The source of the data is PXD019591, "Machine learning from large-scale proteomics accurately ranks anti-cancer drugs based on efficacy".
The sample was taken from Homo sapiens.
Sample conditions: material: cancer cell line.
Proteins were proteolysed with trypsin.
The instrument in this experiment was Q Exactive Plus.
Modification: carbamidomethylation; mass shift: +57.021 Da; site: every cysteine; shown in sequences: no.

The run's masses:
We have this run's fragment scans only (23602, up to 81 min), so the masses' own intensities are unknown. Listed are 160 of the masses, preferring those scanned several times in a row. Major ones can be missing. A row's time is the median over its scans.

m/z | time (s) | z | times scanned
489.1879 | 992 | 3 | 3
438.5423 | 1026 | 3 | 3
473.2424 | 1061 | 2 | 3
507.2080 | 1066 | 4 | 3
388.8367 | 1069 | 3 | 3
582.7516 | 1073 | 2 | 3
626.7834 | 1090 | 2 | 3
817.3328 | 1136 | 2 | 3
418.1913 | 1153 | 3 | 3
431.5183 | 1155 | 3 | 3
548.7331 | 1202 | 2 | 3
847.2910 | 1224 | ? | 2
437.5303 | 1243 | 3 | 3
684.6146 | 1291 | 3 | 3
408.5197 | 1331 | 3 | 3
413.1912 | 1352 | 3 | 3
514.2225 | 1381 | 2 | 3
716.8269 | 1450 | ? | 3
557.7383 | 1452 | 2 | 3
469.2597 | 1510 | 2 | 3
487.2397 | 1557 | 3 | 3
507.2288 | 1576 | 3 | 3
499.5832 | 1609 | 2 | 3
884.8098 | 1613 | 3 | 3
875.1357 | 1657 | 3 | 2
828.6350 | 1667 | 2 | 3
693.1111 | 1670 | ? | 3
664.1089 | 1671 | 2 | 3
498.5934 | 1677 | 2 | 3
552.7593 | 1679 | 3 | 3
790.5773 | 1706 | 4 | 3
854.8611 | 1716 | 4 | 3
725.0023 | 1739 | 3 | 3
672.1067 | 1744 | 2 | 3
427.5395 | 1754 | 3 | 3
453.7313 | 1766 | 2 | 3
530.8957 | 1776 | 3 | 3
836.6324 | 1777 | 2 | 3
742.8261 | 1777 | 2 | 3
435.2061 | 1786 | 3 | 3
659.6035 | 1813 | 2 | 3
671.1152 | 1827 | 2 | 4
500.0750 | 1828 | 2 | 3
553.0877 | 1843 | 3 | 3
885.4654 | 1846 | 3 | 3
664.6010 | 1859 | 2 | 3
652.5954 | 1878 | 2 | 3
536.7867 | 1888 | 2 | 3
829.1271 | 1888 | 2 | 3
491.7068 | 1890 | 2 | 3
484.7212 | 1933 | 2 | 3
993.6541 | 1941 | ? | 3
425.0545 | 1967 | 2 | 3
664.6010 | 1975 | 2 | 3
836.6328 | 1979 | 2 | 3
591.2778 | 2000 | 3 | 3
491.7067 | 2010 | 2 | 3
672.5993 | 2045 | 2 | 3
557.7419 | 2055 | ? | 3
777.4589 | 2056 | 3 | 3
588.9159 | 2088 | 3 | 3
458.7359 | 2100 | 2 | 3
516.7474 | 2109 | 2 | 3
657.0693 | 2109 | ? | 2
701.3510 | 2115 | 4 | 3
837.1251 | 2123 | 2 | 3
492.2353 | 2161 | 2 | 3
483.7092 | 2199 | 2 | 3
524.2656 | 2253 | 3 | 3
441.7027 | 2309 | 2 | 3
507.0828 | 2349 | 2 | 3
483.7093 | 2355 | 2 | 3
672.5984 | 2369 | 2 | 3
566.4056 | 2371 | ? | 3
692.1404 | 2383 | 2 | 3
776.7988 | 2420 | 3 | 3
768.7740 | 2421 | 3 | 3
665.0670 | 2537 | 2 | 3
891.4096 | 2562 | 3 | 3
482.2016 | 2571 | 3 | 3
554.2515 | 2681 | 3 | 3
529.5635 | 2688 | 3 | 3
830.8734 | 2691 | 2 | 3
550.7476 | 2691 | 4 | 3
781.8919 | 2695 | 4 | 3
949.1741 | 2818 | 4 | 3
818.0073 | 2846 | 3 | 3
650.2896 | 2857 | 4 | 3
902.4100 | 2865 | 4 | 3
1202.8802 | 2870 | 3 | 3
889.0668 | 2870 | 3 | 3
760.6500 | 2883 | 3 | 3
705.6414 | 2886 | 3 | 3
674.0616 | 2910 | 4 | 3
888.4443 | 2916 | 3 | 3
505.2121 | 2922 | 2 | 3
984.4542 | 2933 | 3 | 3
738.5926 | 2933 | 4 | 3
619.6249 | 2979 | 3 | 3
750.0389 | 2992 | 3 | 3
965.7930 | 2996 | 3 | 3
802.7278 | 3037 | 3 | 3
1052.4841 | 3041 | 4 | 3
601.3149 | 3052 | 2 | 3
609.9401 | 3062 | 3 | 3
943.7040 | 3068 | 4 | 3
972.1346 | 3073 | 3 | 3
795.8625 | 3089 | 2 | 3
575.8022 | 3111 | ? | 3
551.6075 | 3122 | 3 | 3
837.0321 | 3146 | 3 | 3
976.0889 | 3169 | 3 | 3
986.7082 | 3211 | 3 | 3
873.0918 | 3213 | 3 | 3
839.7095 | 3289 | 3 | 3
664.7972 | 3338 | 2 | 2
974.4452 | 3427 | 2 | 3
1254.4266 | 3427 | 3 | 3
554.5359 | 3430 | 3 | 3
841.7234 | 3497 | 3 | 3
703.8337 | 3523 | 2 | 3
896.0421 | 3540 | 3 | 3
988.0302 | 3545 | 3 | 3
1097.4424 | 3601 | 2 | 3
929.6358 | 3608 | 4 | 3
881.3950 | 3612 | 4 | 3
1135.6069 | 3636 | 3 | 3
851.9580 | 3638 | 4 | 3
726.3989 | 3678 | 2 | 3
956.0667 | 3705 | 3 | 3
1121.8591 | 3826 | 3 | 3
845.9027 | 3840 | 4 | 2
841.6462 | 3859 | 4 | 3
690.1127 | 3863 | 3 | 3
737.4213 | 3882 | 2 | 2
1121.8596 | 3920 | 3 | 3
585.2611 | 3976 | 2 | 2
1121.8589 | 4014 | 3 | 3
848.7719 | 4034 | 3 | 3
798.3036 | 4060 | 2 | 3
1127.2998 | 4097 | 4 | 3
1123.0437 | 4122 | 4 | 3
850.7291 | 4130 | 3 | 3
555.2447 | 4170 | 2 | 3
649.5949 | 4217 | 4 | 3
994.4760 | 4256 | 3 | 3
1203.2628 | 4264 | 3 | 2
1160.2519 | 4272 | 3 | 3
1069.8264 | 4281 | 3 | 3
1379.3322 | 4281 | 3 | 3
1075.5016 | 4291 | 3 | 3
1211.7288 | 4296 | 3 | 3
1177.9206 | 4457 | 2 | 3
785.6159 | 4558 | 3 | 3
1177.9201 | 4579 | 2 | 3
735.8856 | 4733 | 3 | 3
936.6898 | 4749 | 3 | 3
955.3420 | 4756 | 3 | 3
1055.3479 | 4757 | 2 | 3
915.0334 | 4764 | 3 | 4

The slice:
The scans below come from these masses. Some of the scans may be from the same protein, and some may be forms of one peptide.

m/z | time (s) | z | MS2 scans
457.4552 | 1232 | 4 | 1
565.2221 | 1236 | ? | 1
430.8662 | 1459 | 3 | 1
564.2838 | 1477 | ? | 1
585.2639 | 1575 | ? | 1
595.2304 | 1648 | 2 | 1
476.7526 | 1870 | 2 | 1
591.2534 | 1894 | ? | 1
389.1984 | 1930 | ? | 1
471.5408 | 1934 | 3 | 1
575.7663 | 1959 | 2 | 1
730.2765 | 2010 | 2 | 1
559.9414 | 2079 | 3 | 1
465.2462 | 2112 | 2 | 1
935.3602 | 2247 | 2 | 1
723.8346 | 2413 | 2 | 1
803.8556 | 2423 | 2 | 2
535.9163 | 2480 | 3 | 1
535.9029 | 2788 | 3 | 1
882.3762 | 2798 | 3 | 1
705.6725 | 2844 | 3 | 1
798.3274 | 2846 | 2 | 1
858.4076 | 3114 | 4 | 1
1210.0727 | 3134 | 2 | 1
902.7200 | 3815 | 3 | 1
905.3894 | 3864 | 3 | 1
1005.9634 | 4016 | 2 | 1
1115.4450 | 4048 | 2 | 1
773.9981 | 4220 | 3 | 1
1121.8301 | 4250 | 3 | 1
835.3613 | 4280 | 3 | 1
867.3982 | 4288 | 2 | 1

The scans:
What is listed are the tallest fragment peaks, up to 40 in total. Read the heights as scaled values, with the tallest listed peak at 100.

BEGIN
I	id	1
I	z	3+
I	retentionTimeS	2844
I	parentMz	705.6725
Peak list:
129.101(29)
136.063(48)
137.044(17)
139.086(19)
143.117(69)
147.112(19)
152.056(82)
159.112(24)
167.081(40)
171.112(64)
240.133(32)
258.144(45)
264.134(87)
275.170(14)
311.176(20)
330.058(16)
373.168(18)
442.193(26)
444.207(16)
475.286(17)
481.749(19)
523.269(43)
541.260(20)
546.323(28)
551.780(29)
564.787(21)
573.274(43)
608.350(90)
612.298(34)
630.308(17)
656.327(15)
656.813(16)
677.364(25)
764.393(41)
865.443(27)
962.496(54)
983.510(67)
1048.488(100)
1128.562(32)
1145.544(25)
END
Explained peaks: 129.101 y1-H2O; 143.117 a2; 147.112 y1; 171.112 b2; 240.133 b3-H2O; 258.144 b3; 275.170 y2; 373.168 internal-ASVD; 475.286 y4; 481.749 y9++; 523.269 y10-H3PO4++; 541.260 b6-H2O; 546.323 y5; 612.298 b7-H2O; 630.308 b7; 677.364 y6; 764.393 y7; 865.443 y8; 962.496 y9
Best hit: VASVDSAVAATT(+79.97)PTSMATVQK
Chance of being right: 90%
Competing matches: VASVDSAVAAT(+79.97)TPTSMATVQK, probability 10%
Too few site-determining ions to place the modification firmly.
From: Protein CUSTOS (CUSTOS, Q96C57)

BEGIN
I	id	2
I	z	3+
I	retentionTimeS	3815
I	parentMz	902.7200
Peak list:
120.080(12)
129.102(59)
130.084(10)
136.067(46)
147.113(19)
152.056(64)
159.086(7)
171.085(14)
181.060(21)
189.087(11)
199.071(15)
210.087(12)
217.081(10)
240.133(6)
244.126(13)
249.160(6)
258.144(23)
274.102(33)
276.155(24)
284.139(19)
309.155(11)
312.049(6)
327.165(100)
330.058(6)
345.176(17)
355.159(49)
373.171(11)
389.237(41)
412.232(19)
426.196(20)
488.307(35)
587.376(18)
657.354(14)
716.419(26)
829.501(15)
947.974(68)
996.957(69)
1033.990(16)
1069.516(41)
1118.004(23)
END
Explained peaks: 129.102 y1-H2O; 147.113 y1; 189.087 a2; 199.071 b2-H2O; 217.081 b2; 244.126 internal-SGV; 258.144 y2-H2O; 274.102 b3; 276.155 y2; 284.139 internal-PW; 345.176 a4; 355.159 b4-H2O; 373.171 b4; 389.237 y3; 412.232 internal-PWK; 426.196 b5-H2O; 488.307 y4; 587.376 y5; 716.419 y6; 829.501 y7; 996.957 y16-H3PO4++
Best hit: ESGVAGDPWKEET(+79.97)DT(+79.97)DLEVVLEK
Chance of being right: 99%
From: Lysine-rich nucleolar protein 1 (KNOP1, Q1ED39)

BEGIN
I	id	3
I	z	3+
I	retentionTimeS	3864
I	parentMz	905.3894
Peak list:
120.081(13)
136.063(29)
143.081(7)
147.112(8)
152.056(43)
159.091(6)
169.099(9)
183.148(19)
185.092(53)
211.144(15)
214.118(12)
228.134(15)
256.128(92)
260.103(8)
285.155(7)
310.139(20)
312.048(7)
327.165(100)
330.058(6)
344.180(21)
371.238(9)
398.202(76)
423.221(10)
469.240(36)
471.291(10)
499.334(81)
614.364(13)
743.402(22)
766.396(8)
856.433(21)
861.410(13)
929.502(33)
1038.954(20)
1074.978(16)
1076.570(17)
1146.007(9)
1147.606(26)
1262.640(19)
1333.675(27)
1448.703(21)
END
Explained peaks: none made
Best hit: no confident match

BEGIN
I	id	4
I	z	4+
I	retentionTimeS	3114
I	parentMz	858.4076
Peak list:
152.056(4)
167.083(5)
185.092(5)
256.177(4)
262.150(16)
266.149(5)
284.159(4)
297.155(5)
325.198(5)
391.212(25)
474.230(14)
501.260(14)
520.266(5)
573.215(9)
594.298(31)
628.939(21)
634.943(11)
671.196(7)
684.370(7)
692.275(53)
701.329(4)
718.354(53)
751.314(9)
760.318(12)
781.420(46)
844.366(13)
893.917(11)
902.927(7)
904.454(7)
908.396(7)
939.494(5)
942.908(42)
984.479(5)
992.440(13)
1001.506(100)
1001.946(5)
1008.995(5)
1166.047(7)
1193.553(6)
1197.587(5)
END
Explained peaks: 167.083 internal-SP-H2O; 185.092 internal-SP; 256.177 b2; 266.149 internal-VPS-H2O; 284.159 internal-VPS; 297.155 internal-PAQ; 325.198 b3-H3PO4; 501.260 y10++; 594.298 b6-H3PO4; 634.943 b18+++; 692.275 b6; 701.329 y7-NH3; 718.354 y7; 751.314 b14-H2O++; 760.318 b14++; 844.366 b16++; 902.927 b18-H3PO4++; 904.454 y9; 908.396 b17++; 942.908 b18-H2O++; 984.479 y29+++; 992.440 b19-H2O++; 1001.506 y10; 1008.995 b20-H3PO4++
Best hit: RVS(+79.97)GPDPKPGSNCSPAQSVLSEVPSVPTNGMAK
Chance of being right: 90%
From: Ubiquitin-like modifier-activating enzyme 1 (UBA1, P22314)

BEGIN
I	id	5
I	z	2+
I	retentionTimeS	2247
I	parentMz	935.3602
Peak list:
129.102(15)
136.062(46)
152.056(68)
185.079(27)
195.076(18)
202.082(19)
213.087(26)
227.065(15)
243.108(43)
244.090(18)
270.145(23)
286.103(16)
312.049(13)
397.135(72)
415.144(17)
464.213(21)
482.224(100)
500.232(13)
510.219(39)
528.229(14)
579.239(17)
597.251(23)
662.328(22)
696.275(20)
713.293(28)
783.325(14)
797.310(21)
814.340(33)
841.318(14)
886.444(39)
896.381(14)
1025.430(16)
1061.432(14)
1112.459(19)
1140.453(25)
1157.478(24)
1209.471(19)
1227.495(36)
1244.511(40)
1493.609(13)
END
Explained peaks: 213.087 b2-H2O; 243.108 y2-H2O; 244.090 y2-NH3; 415.144 b4-H3PO4; 528.229 b5-H3PO4; 579.239 y10++; 713.293 y6; 797.310 y7-NH3; 814.340 y7; 896.381 y8-NH3; 1025.430 y9-NH3; 1140.453 y10-NH3; 1157.478 y10; 1244.511 y11
Best hit: ETDS(+79.97)LSDEVTHNSNQN
Chance of being right: 55%
Competing matches: ET(+79.97)DSLSDEVTHNSNQN, probability 30%
Too few site-determining ions to place the modification firmly.
From: Erbin (ERBIN, Q96RT1)

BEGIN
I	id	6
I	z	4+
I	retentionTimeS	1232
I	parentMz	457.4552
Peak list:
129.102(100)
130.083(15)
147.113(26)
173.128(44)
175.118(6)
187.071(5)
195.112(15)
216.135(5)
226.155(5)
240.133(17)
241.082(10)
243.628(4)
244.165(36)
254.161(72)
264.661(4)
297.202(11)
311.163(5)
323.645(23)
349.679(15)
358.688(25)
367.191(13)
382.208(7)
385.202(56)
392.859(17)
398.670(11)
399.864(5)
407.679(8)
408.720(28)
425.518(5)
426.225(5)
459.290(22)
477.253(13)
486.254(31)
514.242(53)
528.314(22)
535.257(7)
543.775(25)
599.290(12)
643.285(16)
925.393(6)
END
Explained peaks: 129.102 y1-H2O; 147.113 y1; 187.071 internal-GE; 216.135 internal-SK; 254.161 b2; 264.661 y5-H3PO4++; 367.191 b3-H2O; 385.202 b3; 459.290 y4; 486.254 y9-H3PO4++; 514.242 b4; 528.314 y5-H3PO4; 543.775 y10-H3PO4++; 643.285 b5
Best hit: RPMEEDGEEKS(+79.97)PSKK
Chance of being right: 98%
From: Interleukin enhancer-binding factor 3 (ILF3, Q12906)

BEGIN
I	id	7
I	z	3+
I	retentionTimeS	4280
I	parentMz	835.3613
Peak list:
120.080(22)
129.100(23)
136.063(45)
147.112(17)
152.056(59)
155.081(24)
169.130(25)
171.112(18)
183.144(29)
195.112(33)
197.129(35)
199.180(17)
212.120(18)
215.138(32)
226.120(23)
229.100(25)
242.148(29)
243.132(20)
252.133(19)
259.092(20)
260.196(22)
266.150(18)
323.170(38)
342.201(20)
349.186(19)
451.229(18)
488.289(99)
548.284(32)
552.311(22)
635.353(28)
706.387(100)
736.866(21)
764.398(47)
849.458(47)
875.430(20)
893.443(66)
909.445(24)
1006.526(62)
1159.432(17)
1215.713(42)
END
Explained peaks: 120.080 F immonium; 147.112 y1; 215.138 a2; 243.132 b2; 260.196 y2; 488.289 y4; 635.353 y5; 764.398 y6; 893.443 y7; 1006.526 y8; 1159.432 b10-H3PO4
Best hit: ELSEES(+79.97)EDEELQLEEFPMLK
Chance of being right: 55%
Competing matches: ELS(+79.97)EESEDEELQLEEFPMLK, probability 45%
Too few site-determining ions to place the modification firmly.
From: DnaJ homolog subfamily C member 2 (DNAJC2, Q99543)

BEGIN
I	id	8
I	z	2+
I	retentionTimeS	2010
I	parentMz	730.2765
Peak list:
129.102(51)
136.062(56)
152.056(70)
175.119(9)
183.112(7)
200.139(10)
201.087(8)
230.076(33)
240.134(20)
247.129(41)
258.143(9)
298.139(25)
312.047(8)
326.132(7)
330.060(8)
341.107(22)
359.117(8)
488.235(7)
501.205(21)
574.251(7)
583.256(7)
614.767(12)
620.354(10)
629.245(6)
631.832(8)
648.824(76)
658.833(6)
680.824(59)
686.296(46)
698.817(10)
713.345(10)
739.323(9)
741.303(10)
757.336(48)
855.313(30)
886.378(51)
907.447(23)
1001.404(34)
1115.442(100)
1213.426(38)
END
Explained peaks: 201.087 internal-EA; 230.076 internal-DN; 240.134 b2-H2O; 247.129 y2; 258.143 b2; 341.107 internal-EDN-H2O; 359.117 internal-EDN; 488.235 b4; 501.205 b9-H3PO4++; 614.767 b11-H3PO4++; 686.296 b6-H3PO4; 757.336 b7-H3PO4; 855.313 b7; 886.378 b8-H3PO4; 1001.404 b9-H3PO4; 1115.442 b10-H3PO4; 1213.426 b10
Best hit: KETES(+79.97)EAEDNLD
Chance of being right: 95%
From: Serine/arginine repetitive matrix protein 1 (SRRM1, Q8IYB3)

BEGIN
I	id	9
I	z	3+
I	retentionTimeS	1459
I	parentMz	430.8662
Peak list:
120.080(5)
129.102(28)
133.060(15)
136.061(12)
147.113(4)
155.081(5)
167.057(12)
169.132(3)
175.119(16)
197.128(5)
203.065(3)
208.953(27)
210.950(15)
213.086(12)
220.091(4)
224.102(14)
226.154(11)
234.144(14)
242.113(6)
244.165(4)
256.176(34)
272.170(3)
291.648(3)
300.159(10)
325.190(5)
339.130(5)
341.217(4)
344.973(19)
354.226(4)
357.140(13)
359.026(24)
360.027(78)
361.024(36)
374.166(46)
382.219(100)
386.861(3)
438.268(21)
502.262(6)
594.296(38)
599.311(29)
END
Explained peaks: 120.080 b2-NH3++; 133.060 y1; 155.081 internal-GP; 203.065 y2-NH3; 213.086 internal-PD; 220.091 y2; 224.102 internal-PGS-H2O; 226.154 internal-PK; 242.113 internal-PGS; 256.176 b2; 291.648 y6-NH3++; 300.159 y6++; 357.140 y4-NH3; 374.166 y4; 382.219 b4-H3PO4; 502.262 y5; 594.296 b6-H3PO4; 599.311 y6
Best hit: RVS(+79.97)GPDPKPGSN
Chance of being right: 99%
From: Ubiquitin-like modifier-activating enzyme 1 (UBA1, P22314)

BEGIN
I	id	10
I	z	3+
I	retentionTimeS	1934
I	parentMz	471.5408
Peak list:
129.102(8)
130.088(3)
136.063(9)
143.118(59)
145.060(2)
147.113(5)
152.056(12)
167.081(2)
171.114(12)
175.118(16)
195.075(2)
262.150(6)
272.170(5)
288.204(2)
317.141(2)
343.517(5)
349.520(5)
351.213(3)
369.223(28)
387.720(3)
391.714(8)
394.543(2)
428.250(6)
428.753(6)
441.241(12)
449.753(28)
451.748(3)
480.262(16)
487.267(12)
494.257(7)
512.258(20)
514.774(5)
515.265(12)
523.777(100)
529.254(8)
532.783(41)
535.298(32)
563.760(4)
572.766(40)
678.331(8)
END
Explained peaks: 143.118 a2; 171.114 b2; 175.118 y1; 272.170 y2; 317.141 y5++; 351.213 y3-H2O; 369.223 y3; 529.254 y9-H3PO4++; 535.298 y5-H3PO4; 572.766 y10-H3PO4++
Best hit: GLSGQRT(+79.97)PS(+79.97)PPR
Chance of being right: 70%
Competing matches: GLS(+79.97)GQRTPS(+79.97)PPR, probability 25%
Too few site-determining ions to place the modification firmly.
From: Rootletin (CROCC, Q5TZA2)

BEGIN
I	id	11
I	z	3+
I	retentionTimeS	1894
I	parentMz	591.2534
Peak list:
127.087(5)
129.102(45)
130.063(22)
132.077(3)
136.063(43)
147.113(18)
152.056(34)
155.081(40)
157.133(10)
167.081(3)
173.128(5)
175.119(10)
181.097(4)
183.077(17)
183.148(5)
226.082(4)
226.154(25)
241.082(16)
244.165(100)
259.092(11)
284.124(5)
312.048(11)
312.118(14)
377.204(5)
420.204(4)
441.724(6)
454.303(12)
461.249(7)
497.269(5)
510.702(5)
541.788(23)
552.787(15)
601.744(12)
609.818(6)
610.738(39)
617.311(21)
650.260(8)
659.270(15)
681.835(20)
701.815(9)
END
Explained peaks: 129.102 y1-H2O; 147.113 y1; 155.081 a2; 183.077 b2; 226.154 y2-H2O; 241.082 internal-EE-H2O; 244.165 y2; 259.092 internal-EE; 284.124 a3; 312.118 b3; 454.303 y4; 552.787 y10-H3PO4++; 610.738 b11-H3PO4++; 617.311 y11-H3PO4++; 659.270 b12-H3PO4++; 681.835 y12-H3PO4++
Best hit: (-17.03)-QAEEECAHRGS(+79.97)PLPK
Chance of being right: 98%
From: Deoxynucleotidyltransferase terminal-interacting protein 1 (DNTTIP1, Q9H147)

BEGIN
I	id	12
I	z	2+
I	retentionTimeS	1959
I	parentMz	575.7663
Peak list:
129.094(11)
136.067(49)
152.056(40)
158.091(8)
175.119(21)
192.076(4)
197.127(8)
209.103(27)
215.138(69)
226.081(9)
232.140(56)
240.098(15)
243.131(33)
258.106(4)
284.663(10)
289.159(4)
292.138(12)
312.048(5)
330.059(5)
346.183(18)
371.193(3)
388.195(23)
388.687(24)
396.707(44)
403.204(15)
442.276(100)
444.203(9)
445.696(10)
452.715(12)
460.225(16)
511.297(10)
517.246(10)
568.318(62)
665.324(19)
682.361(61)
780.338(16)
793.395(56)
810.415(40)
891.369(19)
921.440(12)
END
Explained peaks: 158.091 y1-NH3; 175.119 y1; 215.138 a2; 232.140 y2; 240.098 internal-EQ-H2O; 243.131 b2; 258.106 internal-EQ; 284.663 y6-H3PO4++; 371.193 b3; 442.276 y4; 445.696 y8-H2O++; 511.297 y5-H3PO4; 568.318 y6-H3PO4; 682.361 y7-H3PO4; 780.338 y7; 810.415 y8-H3PO4; 891.369 y8-NH3
Best hit: LEQNGS(+79.97)PLGR
Chance of being right: 99%
From: DNA-binding protein SATB1 (SATB1, Q01826)

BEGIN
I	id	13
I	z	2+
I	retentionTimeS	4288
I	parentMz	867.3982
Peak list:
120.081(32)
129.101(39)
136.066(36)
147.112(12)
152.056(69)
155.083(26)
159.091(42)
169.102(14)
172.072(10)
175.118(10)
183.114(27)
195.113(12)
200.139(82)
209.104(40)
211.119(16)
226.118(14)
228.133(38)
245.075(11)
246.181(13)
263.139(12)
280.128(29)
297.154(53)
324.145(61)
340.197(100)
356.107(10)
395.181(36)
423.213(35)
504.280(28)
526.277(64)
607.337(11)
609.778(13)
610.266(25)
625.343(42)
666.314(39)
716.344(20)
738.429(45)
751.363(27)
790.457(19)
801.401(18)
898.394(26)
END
Explained peaks: 159.091 W immonium; 200.139 a2; 228.133 b2; 297.154 b3-H3PO4; 340.197 y3; 395.181 internal-WHA; 423.213 internal-VWH; 526.277 y4; 625.343 y5; 738.429 y6; 898.394 b9-H3PO4
Best hit: NLS(+79.97)SDDANVLVWHAL
Chance of being right: 65%
Competing matches: NLSS(+79.97)DDANVLVWHAL, probability 20%
Too few site-determining ions to place the modification firmly.
From: Ubiquitin/ISG15-conjugating enzyme E2 L6 (UBE2L6, O14933)

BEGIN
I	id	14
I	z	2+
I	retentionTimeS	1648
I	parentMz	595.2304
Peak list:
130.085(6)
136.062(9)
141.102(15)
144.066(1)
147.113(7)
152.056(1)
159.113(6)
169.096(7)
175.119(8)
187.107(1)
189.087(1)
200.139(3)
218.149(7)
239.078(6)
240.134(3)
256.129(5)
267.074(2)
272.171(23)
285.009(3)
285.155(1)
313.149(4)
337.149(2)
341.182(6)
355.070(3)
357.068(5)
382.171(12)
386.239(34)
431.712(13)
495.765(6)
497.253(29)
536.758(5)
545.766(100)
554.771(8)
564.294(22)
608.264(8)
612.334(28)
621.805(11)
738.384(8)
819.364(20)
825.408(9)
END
Explained peaks: 130.085 y1-NH3; 147.113 y1; 169.096 b2-H3PO4; 200.139 y2-H2O; 218.149 y2; 239.078 a2; 240.134 internal-PAA; 256.129 b3-H3PO4; 267.074 b2; 313.149 b4-H3PO4; 341.182 y7-H3PO4++; 386.239 y4; 612.334 y6; 825.408 y9-H3PO4
Best hit: S(+79.97)VSGS(+79.97)PEPAAK
Chance of being right: 98%
From: Serine/arginine repetitive matrix protein 1 (SRRM1, Q8IYB3)

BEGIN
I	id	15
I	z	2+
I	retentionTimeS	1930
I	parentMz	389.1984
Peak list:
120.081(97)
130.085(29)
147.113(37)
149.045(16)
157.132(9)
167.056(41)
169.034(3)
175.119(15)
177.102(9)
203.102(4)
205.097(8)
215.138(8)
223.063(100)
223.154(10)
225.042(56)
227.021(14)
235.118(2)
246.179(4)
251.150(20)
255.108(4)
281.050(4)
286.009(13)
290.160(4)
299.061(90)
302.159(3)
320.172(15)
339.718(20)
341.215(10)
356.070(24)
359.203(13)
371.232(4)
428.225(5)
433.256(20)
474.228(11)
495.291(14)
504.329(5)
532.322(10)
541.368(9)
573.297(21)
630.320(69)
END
Explained peaks: 120.081 F immonium; 177.102 a2; 203.102 y2; 205.097 b2; 359.203 y3; 428.225 internal-GVDR; 474.228 y4; 573.297 y5; 630.320 y6
Best hit: FGVDRPS
Chance of being right: 99%
From: Ubiquitin/ISG15-conjugating enzyme E2 L6 (UBE2L6, O14933)

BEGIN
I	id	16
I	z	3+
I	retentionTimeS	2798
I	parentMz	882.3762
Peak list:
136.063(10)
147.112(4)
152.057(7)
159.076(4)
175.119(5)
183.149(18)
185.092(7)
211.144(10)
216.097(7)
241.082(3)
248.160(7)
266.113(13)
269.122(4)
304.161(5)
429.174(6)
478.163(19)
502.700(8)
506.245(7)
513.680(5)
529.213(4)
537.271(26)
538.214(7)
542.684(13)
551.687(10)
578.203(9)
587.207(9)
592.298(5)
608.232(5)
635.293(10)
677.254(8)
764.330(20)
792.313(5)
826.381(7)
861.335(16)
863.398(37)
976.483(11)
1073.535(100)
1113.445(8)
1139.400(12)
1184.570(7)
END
Explained peaks: 147.112 y1; 159.076 internal-AS; 183.149 internal-PI-CO; 185.092 b2; 211.144 internal-PI; 216.097 internal-SQ; 248.160 y2; 506.245 y4; 537.271 y9++; 592.298 y10-H2O++; 608.232 internal-PEEHD; 635.293 y5; 764.330 y6; 792.313 b7; 861.335 b8-H3PO4; 863.398 y7; 976.483 y8; 1073.535 y9; 1139.400 b10-H2O; 1184.570 y10-NH3
Best hit: (+42.01)-AAPEEHDS(+79.97)PTEASQPIVEEEETK
Chance of being right: 95%
From: Probable ATP-dependent RNA helicase DDX47 (DDX47, Q9H0S4)

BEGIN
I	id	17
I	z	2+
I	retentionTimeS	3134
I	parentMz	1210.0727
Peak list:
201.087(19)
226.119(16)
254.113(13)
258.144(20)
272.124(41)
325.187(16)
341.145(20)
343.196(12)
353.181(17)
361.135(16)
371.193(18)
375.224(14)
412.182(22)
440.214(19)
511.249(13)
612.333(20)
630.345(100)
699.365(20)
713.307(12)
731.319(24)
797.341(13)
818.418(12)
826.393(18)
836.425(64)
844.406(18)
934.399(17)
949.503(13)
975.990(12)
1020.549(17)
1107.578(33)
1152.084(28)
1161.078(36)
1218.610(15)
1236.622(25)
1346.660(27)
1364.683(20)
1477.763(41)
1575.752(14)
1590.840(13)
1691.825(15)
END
Explained peaks: 201.087 b2; 254.113 b3-H2O; 258.144 y2-H2O; 272.124 b3; 343.196 a4; 353.181 b4-H2O; 361.135 internal-SASD; 371.193 b4; 375.224 y3; 440.214 b5-H2O; 511.249 b6-H2O; 612.333 y6-H2O; 630.345 y6; 699.365 y7-H3PO4; 713.307 b8-H2O; 731.319 b8; 797.341 y7; 826.393 b9-H2O; 836.425 y8-H3PO4; 844.406 b9; 934.399 y8; 949.503 y9-H3PO4; 975.990 y19-H3PO4++; 1020.549 y10-H3PO4; 1107.578 y11-H3PO4; 1161.078 p-H3PO4++; 1236.622 y12-H3PO4; 1364.683 y13-H3PO4; 1477.763 y14-H3PO4; 1575.752 y14; 1590.840 y15-H3PO4; 1691.825 b17-H3PO4
Best hit: EAAVSASDILQESAIHS(+79.97)PGTVEK
Chance of being right: 99%
From: Protein CUSTOS (CUSTOS, Q96C57)

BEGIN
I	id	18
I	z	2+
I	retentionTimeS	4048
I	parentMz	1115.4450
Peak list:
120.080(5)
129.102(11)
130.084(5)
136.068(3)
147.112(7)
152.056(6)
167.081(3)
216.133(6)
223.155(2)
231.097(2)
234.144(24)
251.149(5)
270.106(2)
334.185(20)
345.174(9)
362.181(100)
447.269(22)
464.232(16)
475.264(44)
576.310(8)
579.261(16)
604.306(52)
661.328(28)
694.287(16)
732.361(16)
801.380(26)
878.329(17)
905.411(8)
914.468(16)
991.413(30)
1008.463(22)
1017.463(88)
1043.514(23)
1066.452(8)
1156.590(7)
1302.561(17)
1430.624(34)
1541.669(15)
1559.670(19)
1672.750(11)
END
Explained peaks: 129.102 y1-H2O; 130.084 y1-NH3; 147.112 y1; 216.133 y2-H2O; 223.155 internal-LH-CO; 231.097 internal-TE; 234.144 y2; 251.149 internal-LH; 334.185 a3; 345.174 y3-H2O; 362.181 b3; 447.269 a4; 464.232 y4; 475.264 b4; 576.310 a5; 579.261 y5; 604.306 b5; 661.328 b6; 694.287 y6; 732.361 b7; 801.380 b8-H3PO4; 914.468 b9-H3PO4; 991.413 y9-H3PO4; 1043.514 b10-H3PO4; 1066.452 p-H3PO4++; 1156.590 b11-H3PO4
Best hit: (-17.03)-QLHLEGAS(+79.97)LELS(+79.97)DDDTESK
Chance of being right: 99%
From: Myosin-10 (MYH10, P35580)

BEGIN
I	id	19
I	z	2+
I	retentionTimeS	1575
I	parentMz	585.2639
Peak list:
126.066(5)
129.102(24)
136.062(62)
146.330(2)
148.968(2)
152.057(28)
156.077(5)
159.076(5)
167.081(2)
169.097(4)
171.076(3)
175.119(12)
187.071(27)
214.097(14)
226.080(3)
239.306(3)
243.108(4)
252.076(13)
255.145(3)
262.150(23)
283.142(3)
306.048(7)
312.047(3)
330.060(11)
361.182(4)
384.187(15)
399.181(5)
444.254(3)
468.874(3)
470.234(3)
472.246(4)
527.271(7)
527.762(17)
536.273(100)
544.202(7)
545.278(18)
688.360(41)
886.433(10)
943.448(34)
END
Explained peaks: 159.076 internal-GE-CO; 169.097 b2-NH3; 175.119 y1; 187.071 internal-GE; 262.150 y2; 384.187 b4-H3PO4; 536.273 p-H3PO4++; 688.360 y6; 886.433 y8-H3PO4; 943.448 y9-H3PO4
Best hit: KGES(+79.97)PSLESR
Chance of being right: 95%
From: Polyhomeotic-like protein 3 (PHC3, Q8NDX5)

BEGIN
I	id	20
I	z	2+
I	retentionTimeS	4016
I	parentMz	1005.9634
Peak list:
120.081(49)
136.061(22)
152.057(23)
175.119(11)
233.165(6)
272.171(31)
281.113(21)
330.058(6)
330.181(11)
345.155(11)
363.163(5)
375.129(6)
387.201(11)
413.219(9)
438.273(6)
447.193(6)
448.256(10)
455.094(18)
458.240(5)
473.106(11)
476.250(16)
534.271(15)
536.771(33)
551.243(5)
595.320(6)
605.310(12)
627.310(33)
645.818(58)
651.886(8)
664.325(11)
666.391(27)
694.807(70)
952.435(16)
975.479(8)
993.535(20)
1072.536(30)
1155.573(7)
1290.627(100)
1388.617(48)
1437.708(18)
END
Explained peaks: 120.081 F immonium; 175.119 y1; 272.171 y2; 345.155 b4-H2O; 363.163 b4; 413.219 internal-FPPA; 448.256 a5; 458.240 b5-H2O; 476.250 b5; 605.310 b6-H2O; 627.310 y5; 645.818 y12-H3PO4++; 694.807 y12++; 1290.627 y12-H3PO4; 1388.617 y12; 1437.708 y13-H3PO4
Best hit: GASFLFPPAESLS(+79.97)PEEPR
Chance of being right: 70%
Competing matches: GASFLFPPAES(+79.97)LSPEEPR, probability 20%
Too few site-determining ions to place the modification firmly.
From: Inositol-trisphosphate 3-kinase B (ITPKB, P27987)

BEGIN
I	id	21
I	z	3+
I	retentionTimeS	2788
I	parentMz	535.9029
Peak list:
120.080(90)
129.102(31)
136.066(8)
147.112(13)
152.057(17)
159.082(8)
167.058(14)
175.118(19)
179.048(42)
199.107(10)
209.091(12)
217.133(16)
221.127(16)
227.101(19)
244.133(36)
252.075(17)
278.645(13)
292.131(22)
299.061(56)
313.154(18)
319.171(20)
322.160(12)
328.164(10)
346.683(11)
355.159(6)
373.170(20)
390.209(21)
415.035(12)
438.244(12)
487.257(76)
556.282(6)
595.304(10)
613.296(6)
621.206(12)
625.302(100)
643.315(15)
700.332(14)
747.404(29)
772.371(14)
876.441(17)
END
Explained peaks: 120.080 F immonium; 175.118 y1; 227.101 b2-NH3; 278.645 y6-H3PO4++; 319.171 y3; 322.160 y7-H3PO4++; 355.159 b3-H2O; 373.170 b3; 390.209 y4; 487.257 y5; 556.282 y6-H3PO4; 643.315 y7-H3PO4; 700.332 b6-H2O
Best hit: DKEPFTFSS(+79.97)PASGR
Chance of being right: 98%
From: Transcription initiation factor TFIID subunit 2 (TAF2, Q6P1X5)

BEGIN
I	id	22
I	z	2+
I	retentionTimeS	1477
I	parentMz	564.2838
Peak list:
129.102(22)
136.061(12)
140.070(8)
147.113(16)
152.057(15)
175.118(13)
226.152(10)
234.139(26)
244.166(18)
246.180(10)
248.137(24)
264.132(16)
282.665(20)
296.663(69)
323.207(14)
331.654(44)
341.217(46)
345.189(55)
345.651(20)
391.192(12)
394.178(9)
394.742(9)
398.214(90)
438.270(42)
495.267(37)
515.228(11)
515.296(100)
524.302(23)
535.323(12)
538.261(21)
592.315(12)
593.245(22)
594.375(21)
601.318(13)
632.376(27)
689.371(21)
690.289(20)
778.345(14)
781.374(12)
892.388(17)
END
Explained peaks: 129.102 y1-H2O; 147.113 y1; 244.166 y2; 248.137 b5-H3PO4++; 296.663 b6-H3PO4++; 323.207 y3-H2O; 341.217 y3; 345.189 b7-H3PO4++; 345.651 b6++; 394.178 b7++; 398.214 b4-H3PO4; 438.270 y4; 495.267 b5-H3PO4; 515.296 p-H3PO4++; 535.323 y5; 592.315 b6-H3PO4; 593.245 b5; 632.376 y6; 689.371 b7-H3PO4; 690.289 b6
Best hit: RTAS(+79.97)PPPPPK
Chance of being right: 90%
Competing matches: RT(+79.97)ASPPPPPK, probability 5%
Too few site-determining ions to place the modification firmly.
From: Serine/arginine repetitive matrix protein 1 (SRRM1, Q8IYB3)

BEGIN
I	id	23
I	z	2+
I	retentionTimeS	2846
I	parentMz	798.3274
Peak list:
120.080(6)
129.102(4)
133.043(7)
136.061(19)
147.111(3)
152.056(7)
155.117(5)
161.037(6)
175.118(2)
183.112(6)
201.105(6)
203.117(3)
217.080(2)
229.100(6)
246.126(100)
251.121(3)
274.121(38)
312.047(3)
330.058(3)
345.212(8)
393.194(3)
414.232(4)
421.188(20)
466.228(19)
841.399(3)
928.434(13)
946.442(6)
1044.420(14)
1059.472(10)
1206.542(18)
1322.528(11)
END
Explained peaks: 120.080 F immonium; 129.102 y1-H2O; 133.043 a1; 147.111 y1; 217.080 internal-SE; 246.126 a2; 274.121 b2; 345.212 y3; 393.194 a3; 414.232 y4-H3PO4; 421.188 b3; 946.442 y9-H3PO4; 1044.420 y9; 1322.528 y11
Best hit: CIFMSETQSS(+79.97)PTK
Chance of being right: 90%
From: E3 SUMO-protein ligase PIAS2 (PIAS2, O75928)

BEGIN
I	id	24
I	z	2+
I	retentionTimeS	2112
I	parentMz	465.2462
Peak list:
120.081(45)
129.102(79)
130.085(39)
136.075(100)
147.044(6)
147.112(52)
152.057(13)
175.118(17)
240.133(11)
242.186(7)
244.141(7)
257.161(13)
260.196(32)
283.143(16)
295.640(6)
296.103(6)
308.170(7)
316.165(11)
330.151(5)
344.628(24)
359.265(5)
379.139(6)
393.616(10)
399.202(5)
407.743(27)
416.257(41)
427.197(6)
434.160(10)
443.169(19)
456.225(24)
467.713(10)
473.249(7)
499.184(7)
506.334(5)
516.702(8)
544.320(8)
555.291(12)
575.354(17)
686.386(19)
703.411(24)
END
Explained peaks: 120.081 F immonium; 129.102 y1-H2O; 130.085 y1-NH3; 147.112 y1; 240.133 b2-NH3; 242.186 y2-H2O; 257.161 b2; 260.196 y2; 359.265 y3; 416.257 p-H3PO4++; 473.249 b4-H3PO4; 506.334 y4; 575.354 y5-H3PO4; 703.411 y6-H3PO4
Best hit: KQS(+79.97)FVLK
Chance of being right: 99%
From: Rho GDP-dissociation inhibitor 1 (ARHGDIA, P52565)

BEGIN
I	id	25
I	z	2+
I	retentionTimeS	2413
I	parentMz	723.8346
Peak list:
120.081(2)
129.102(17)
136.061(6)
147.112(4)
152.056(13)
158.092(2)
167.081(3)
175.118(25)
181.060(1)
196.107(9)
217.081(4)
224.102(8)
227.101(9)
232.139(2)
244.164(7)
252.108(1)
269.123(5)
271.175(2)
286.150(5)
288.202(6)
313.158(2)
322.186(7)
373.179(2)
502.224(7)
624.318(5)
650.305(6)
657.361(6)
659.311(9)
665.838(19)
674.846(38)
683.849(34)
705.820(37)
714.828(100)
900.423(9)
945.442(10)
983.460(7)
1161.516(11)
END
Explained peaks: 158.092 y1-NH3; 175.118 y1; 217.081 internal-SE; 269.123 b2-NH3; 271.175 y2-NH3; 286.150 b2; 288.202 y2; 373.179 b3; 502.224 b4; 650.305 y10-H2O++; 659.311 y10++; 674.846 p-H3PO4++; 714.828 p-H2O++; 945.442 y7; 1161.516 y9
Best hit: ERSETEY(+79.97)ALLR
Chance of being right: 95%
From: Germinal center-associated signaling and motility-like protein (GCSAML, Q5JQS6)

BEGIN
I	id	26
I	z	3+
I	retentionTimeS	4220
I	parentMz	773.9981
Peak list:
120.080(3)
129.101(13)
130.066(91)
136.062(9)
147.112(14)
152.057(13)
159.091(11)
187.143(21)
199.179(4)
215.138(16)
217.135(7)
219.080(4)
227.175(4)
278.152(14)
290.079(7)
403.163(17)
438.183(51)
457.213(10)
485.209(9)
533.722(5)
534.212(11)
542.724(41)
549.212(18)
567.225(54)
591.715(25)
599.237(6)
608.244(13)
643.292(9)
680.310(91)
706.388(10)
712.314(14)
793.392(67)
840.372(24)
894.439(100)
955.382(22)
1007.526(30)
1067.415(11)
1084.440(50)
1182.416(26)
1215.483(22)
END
Explained peaks: 129.101 y1-H2O; 147.112 y1; 159.091 W immonium; 187.143 internal-LT-CO; 199.179 internal-LL-CO; 215.138 internal-LT; 227.175 internal-LL; 278.152 y2; 290.079 internal-EC; 403.163 internal-LEC; 438.183 y3; 457.213 b4; 485.209 b8-H3PO4++; 542.724 b9-H3PO4++; 549.212 y4-H2O; 567.225 y4; 591.715 b9++; 608.244 b10-H3PO4++; 643.292 b5; 680.310 y5; 712.314 b6-H3PO4; 793.392 y6; 840.372 b7-H3PO4; 894.439 y7; 1007.526 y8; 1084.440 b9-H3PO4; 1182.416 b9; 1215.483 b10-H3PO4
Best hit: GQDRWS(+79.97)QEDMLTLLECMK
Chance of being right: 99%
From: Nucleolar transcription factor 1 (UBTF, P17480)

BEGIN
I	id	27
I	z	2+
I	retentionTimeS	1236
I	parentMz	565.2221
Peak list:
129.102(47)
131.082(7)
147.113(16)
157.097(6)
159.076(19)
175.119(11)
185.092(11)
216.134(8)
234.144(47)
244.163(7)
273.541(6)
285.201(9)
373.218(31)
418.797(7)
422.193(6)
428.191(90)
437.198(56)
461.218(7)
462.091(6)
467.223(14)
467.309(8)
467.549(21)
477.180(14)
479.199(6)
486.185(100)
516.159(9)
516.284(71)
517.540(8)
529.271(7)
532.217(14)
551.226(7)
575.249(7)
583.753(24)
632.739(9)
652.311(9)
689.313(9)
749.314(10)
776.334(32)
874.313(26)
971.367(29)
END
Explained peaks: 131.082 a2; 157.097 internal-SP-CO; 159.076 b2; 175.119 y1; 185.092 internal-SP; 373.218 y3; 437.198 y8-H3PO4++; 477.180 y8-H2O++; 486.185 y8++; 529.271 y5-H3PO4; 689.313 y6-H3PO4; 776.334 y7-H3PO4; 874.313 y7; 971.367 y8
Best hit: ASPSCSS(+79.97)PTR
Chance of being right: 65%
Competing matches: ASPSCS(+79.97)SPTR, probability 30%
Too few site-determining ions to place the modification firmly.
From: NOP protein chaperone 1 (NOPCHAP1, Q8N5I9)

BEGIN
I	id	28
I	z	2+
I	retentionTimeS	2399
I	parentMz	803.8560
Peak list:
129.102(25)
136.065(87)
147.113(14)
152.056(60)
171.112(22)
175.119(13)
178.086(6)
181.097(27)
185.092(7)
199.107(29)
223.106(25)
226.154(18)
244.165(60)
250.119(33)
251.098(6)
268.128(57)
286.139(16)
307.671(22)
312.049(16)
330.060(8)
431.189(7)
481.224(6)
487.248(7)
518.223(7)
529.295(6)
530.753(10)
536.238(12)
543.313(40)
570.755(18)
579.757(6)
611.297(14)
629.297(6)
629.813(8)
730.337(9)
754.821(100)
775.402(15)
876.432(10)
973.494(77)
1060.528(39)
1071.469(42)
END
Explained peaks: 129.102 y1-H2O; 147.113 y1; 223.106 a2; 226.154 y2-H2O; 244.165 y2; 251.098 b2; 268.128 internal-SPT-H2O; 286.139 internal-SPT; 431.189 b4-H2O; 487.248 y9-H3PO4++; 518.223 b5-H2O; 536.238 b5; 543.313 y5; 570.755 y10-H2O++; 579.757 y10++; 629.813 y12-H3PO4++; 775.402 y7-H3PO4; 973.494 y9-H3PO4; 1060.528 y10-H3PO4; 1071.469 y9
Best hit: YSPTSPTYS(+79.97)PTTPK
Chance of being right: 95%
From: DNA-directed RNA polymerase II subunit RPB1 (POLR2A, P24928)

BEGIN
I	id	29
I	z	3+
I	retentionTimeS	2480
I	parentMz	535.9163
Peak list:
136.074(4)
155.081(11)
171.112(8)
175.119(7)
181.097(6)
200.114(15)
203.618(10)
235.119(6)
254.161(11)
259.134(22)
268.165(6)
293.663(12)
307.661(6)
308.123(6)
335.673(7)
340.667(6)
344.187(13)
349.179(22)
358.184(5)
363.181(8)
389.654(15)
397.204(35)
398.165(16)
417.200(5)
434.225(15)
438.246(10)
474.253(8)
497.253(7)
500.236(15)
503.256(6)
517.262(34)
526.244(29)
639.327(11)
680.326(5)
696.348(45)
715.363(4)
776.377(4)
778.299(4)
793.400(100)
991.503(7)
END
Explained peaks: none made
Best hit: unidentified

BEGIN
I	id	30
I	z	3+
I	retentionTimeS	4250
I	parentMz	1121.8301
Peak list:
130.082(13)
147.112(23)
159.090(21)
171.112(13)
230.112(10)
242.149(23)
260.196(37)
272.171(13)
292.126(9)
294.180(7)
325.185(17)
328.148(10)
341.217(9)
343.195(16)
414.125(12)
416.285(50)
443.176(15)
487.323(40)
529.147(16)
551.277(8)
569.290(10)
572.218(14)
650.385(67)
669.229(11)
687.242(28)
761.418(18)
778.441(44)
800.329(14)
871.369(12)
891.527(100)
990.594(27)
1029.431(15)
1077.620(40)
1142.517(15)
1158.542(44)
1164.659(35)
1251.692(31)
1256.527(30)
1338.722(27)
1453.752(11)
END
Explained peaks: 147.112 y1; 159.090 W immonium; 171.112 b2; 230.112 internal-GAT; 242.149 b3; 260.196 y2; 292.126 internal-QY; 325.185 b4-H2O; 328.148 internal-TPE; 341.217 internal-VLQ; 343.195 b4; 416.285 y4; 443.176 internal-PETD; 487.323 y5; 551.277 b6-H2O; 569.290 b6; 572.218 internal-PETDE; 650.385 y6; 687.242 internal-PETDED; 761.418 y7-NH3; 778.441 y7; 891.527 y8; 990.594 y9; 1029.431 b10; 1077.620 y10; 1142.517 b11; 1164.659 y11; 1251.692 y12; 1338.722 y13; 1453.752 y14
Best hit: LGATPETDEDLAWDS(+79.97)DNDSSSSVLQYAGVLK
Chance of being right: 98%
From: Uncharacterized protein C19orf47 (C19orf47, Q8N9M1)

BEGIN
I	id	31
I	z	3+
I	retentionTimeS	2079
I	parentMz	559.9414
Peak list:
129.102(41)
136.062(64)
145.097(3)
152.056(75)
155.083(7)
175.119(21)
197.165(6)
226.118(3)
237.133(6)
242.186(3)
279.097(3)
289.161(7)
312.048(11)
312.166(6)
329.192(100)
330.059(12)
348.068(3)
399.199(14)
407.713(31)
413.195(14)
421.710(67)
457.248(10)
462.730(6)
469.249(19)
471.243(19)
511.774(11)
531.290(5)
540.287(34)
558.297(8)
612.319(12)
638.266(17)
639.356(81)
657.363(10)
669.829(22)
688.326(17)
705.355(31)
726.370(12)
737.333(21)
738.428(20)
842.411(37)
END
Explained peaks: 175.119 y1; 237.133 internal-HV; 242.186 b2; 279.097 internal-DY; 312.166 y3-NH3; 329.192 y3; 413.195 b7-NH3++; 421.710 b7++; 462.730 b8-NH3++; 469.249 y5-H3PO4; 471.243 b8++; 511.774 b9-H2O++; 540.287 y6-H3PO4; 612.319 y12-H3PO4++; 638.266 y6; 639.356 y7-H3PO4; 669.829 y13-H3PO4++; 688.326 b6-NH3; 705.355 b6; 726.370 y14-H3PO4++; 737.333 y7; 738.428 y8-H3PO4; 842.411 b7
Best hit: KLDYGQHVVAGT(+79.97)PGR
Chance of being right: 99%
From: Eukaryotic initiation factor 4A-III (EIF4A3, P38919)

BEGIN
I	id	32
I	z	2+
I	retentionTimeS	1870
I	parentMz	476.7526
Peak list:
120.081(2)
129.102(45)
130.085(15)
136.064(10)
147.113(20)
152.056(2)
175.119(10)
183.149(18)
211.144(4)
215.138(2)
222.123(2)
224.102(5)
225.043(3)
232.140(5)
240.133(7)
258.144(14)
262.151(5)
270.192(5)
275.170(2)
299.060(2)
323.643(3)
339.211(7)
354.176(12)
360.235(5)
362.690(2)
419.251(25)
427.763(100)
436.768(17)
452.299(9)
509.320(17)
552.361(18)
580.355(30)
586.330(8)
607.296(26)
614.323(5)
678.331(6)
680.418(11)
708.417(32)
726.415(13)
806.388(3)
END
Explained peaks: 129.102 y1-H2O; 130.085 y1-NH3; 147.113 y1; 258.144 y2-NH3; 270.192 b2; 275.170 y2; 339.211 b3-H3PO4; 427.763 p-H3PO4++; 452.299 b4-H3PO4; 509.320 b5-H3PO4; 580.355 b6-H3PO4; 607.296 b5; 678.331 b6; 708.417 b7-H3PO4; 806.388 b7
Best hit: RLS(+79.97)LGAQK
Chance of being right: 99%
From: SH2 domain-containing protein 4A (SH2D4A, Q9H788)

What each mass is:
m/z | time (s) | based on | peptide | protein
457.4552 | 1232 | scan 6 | RPMEEDGEEKS(+79.97)PSKK | ILF3
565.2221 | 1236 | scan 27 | ASPSCSS(+79.97)PTR (site uncertain) | NOPCHAP1
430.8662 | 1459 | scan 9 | RVS(+79.97)GPDPKPGSN | UBA1
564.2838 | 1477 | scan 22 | RTAS(+79.97)PPPPPK (site uncertain) | SRRM1
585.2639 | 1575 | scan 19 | KGES(+79.97)PSLESR | PHC3
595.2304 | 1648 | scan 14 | S(+79.97)VSGS(+79.97)PEPAAK | SRRM1
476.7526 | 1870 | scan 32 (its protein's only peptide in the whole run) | RLS(+79.97)LGAQK | SH2D4A (rests on one peptide)
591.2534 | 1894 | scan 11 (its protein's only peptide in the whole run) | (-17.03)-QAEEECAHRGS(+79.97)PLPK | DNTTIP1 (rests on one peptide)
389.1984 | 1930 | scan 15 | FGVDRPS | UBE2L6
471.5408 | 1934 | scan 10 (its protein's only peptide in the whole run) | GLSGQRT(+79.97)PS(+79.97)PPR (site uncertain) | CROCC (rests on one peptide)
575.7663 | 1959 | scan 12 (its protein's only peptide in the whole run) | LEQNGS(+79.97)PLGR | SATB1 (rests on one peptide)
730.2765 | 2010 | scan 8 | KETES(+79.97)EAEDNLD | SRRM1
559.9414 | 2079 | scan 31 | KLDYGQHVVAGT(+79.97)PGR | EIF4A3
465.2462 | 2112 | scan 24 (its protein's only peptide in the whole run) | KQS(+79.97)FVLK | ARHGDIA (rests on one peptide)
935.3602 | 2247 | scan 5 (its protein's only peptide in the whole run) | ETDS(+79.97)LSDEVTHNSNQN (site uncertain) | ERBIN (rests on one peptide)
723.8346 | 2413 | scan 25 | ERSETEY(+79.97)ALLR | GCSAML
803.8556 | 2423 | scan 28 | YSPTSPTYS(+79.97)PTTPK | POLR2A
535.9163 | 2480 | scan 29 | unlabelled | -
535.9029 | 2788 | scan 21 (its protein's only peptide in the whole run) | DKEPFTFSS(+79.97)PASGR | TAF2 (rests on one peptide)
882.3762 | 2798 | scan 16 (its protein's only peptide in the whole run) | (+42.01)-AAPEEHDS(+79.97)PTEASQPIVEEEETK | DDX47 (rests on one peptide)
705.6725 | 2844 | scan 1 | VASVDSAVAATT(+79.97)PTSMATVQK (site uncertain) | CUSTOS
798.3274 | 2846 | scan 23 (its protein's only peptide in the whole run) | CIFMSETQSS(+79.97)PTK | PIAS2 (rests on one peptide)
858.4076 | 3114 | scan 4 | RVS(+79.97)GPDPKPGSNCSPAQSVLSEVPSVPTNGMAK | UBA1
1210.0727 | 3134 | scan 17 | EAAVSASDILQESAIHS(+79.97)PGTVEK | CUSTOS
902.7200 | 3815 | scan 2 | ESGVAGDPWKEET(+79.97)DT(+79.97)DLEVVLEK | KNOP1
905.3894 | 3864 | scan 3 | unlabelled | -
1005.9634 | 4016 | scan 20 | GASFLFPPAESLS(+79.97)PEEPR (site uncertain) | ITPKB
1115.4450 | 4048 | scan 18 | (-17.03)-QLHLEGAS(+79.97)LELS(+79.97)DDDTESK | MYH10
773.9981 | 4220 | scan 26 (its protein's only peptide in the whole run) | GQDRWS(+79.97)QEDMLTLLECMK | UBTF (rests on one peptide)
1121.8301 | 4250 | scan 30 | LGATPETDEDLAWDS(+79.97)DNDSSSSVLQYAGVLK | C19orf47
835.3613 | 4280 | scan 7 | ELSEES(+79.97)EDEELQLEEFPMLK (site uncertain) | DNAJC2
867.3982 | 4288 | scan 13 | NLS(+79.97)SDDANVLVWHAL (site uncertain) | UBE2L6

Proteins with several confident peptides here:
- Scans 1 and 17: 2 peptides of Protein CUSTOS (CUSTOS, Q96C57). These scans cover residues 163-185 and 200-220 of its 262 residues.
- Scans 4 and 9: 2 peptides of Ubiquitin-like modifier-activating enzyme 1 (UBA1, P22314). These scans cover residues 11-43 of its 1058 residues.
- Scans 8, 14 and 22: 3 peptides of Serine/arginine repetitive matrix protein 1 (SRRM1, Q8IYB3). These scans cover residues 613-622, 752-762 and 870-881 of its 904 residues.
- Scans 13 and 15: 2 peptides of Ubiquitin/ISG15-conjugating enzyme E2 L6 (UBE2L6, O14933). These scans cover residues 24-38 and 147-153 of its 153 residues.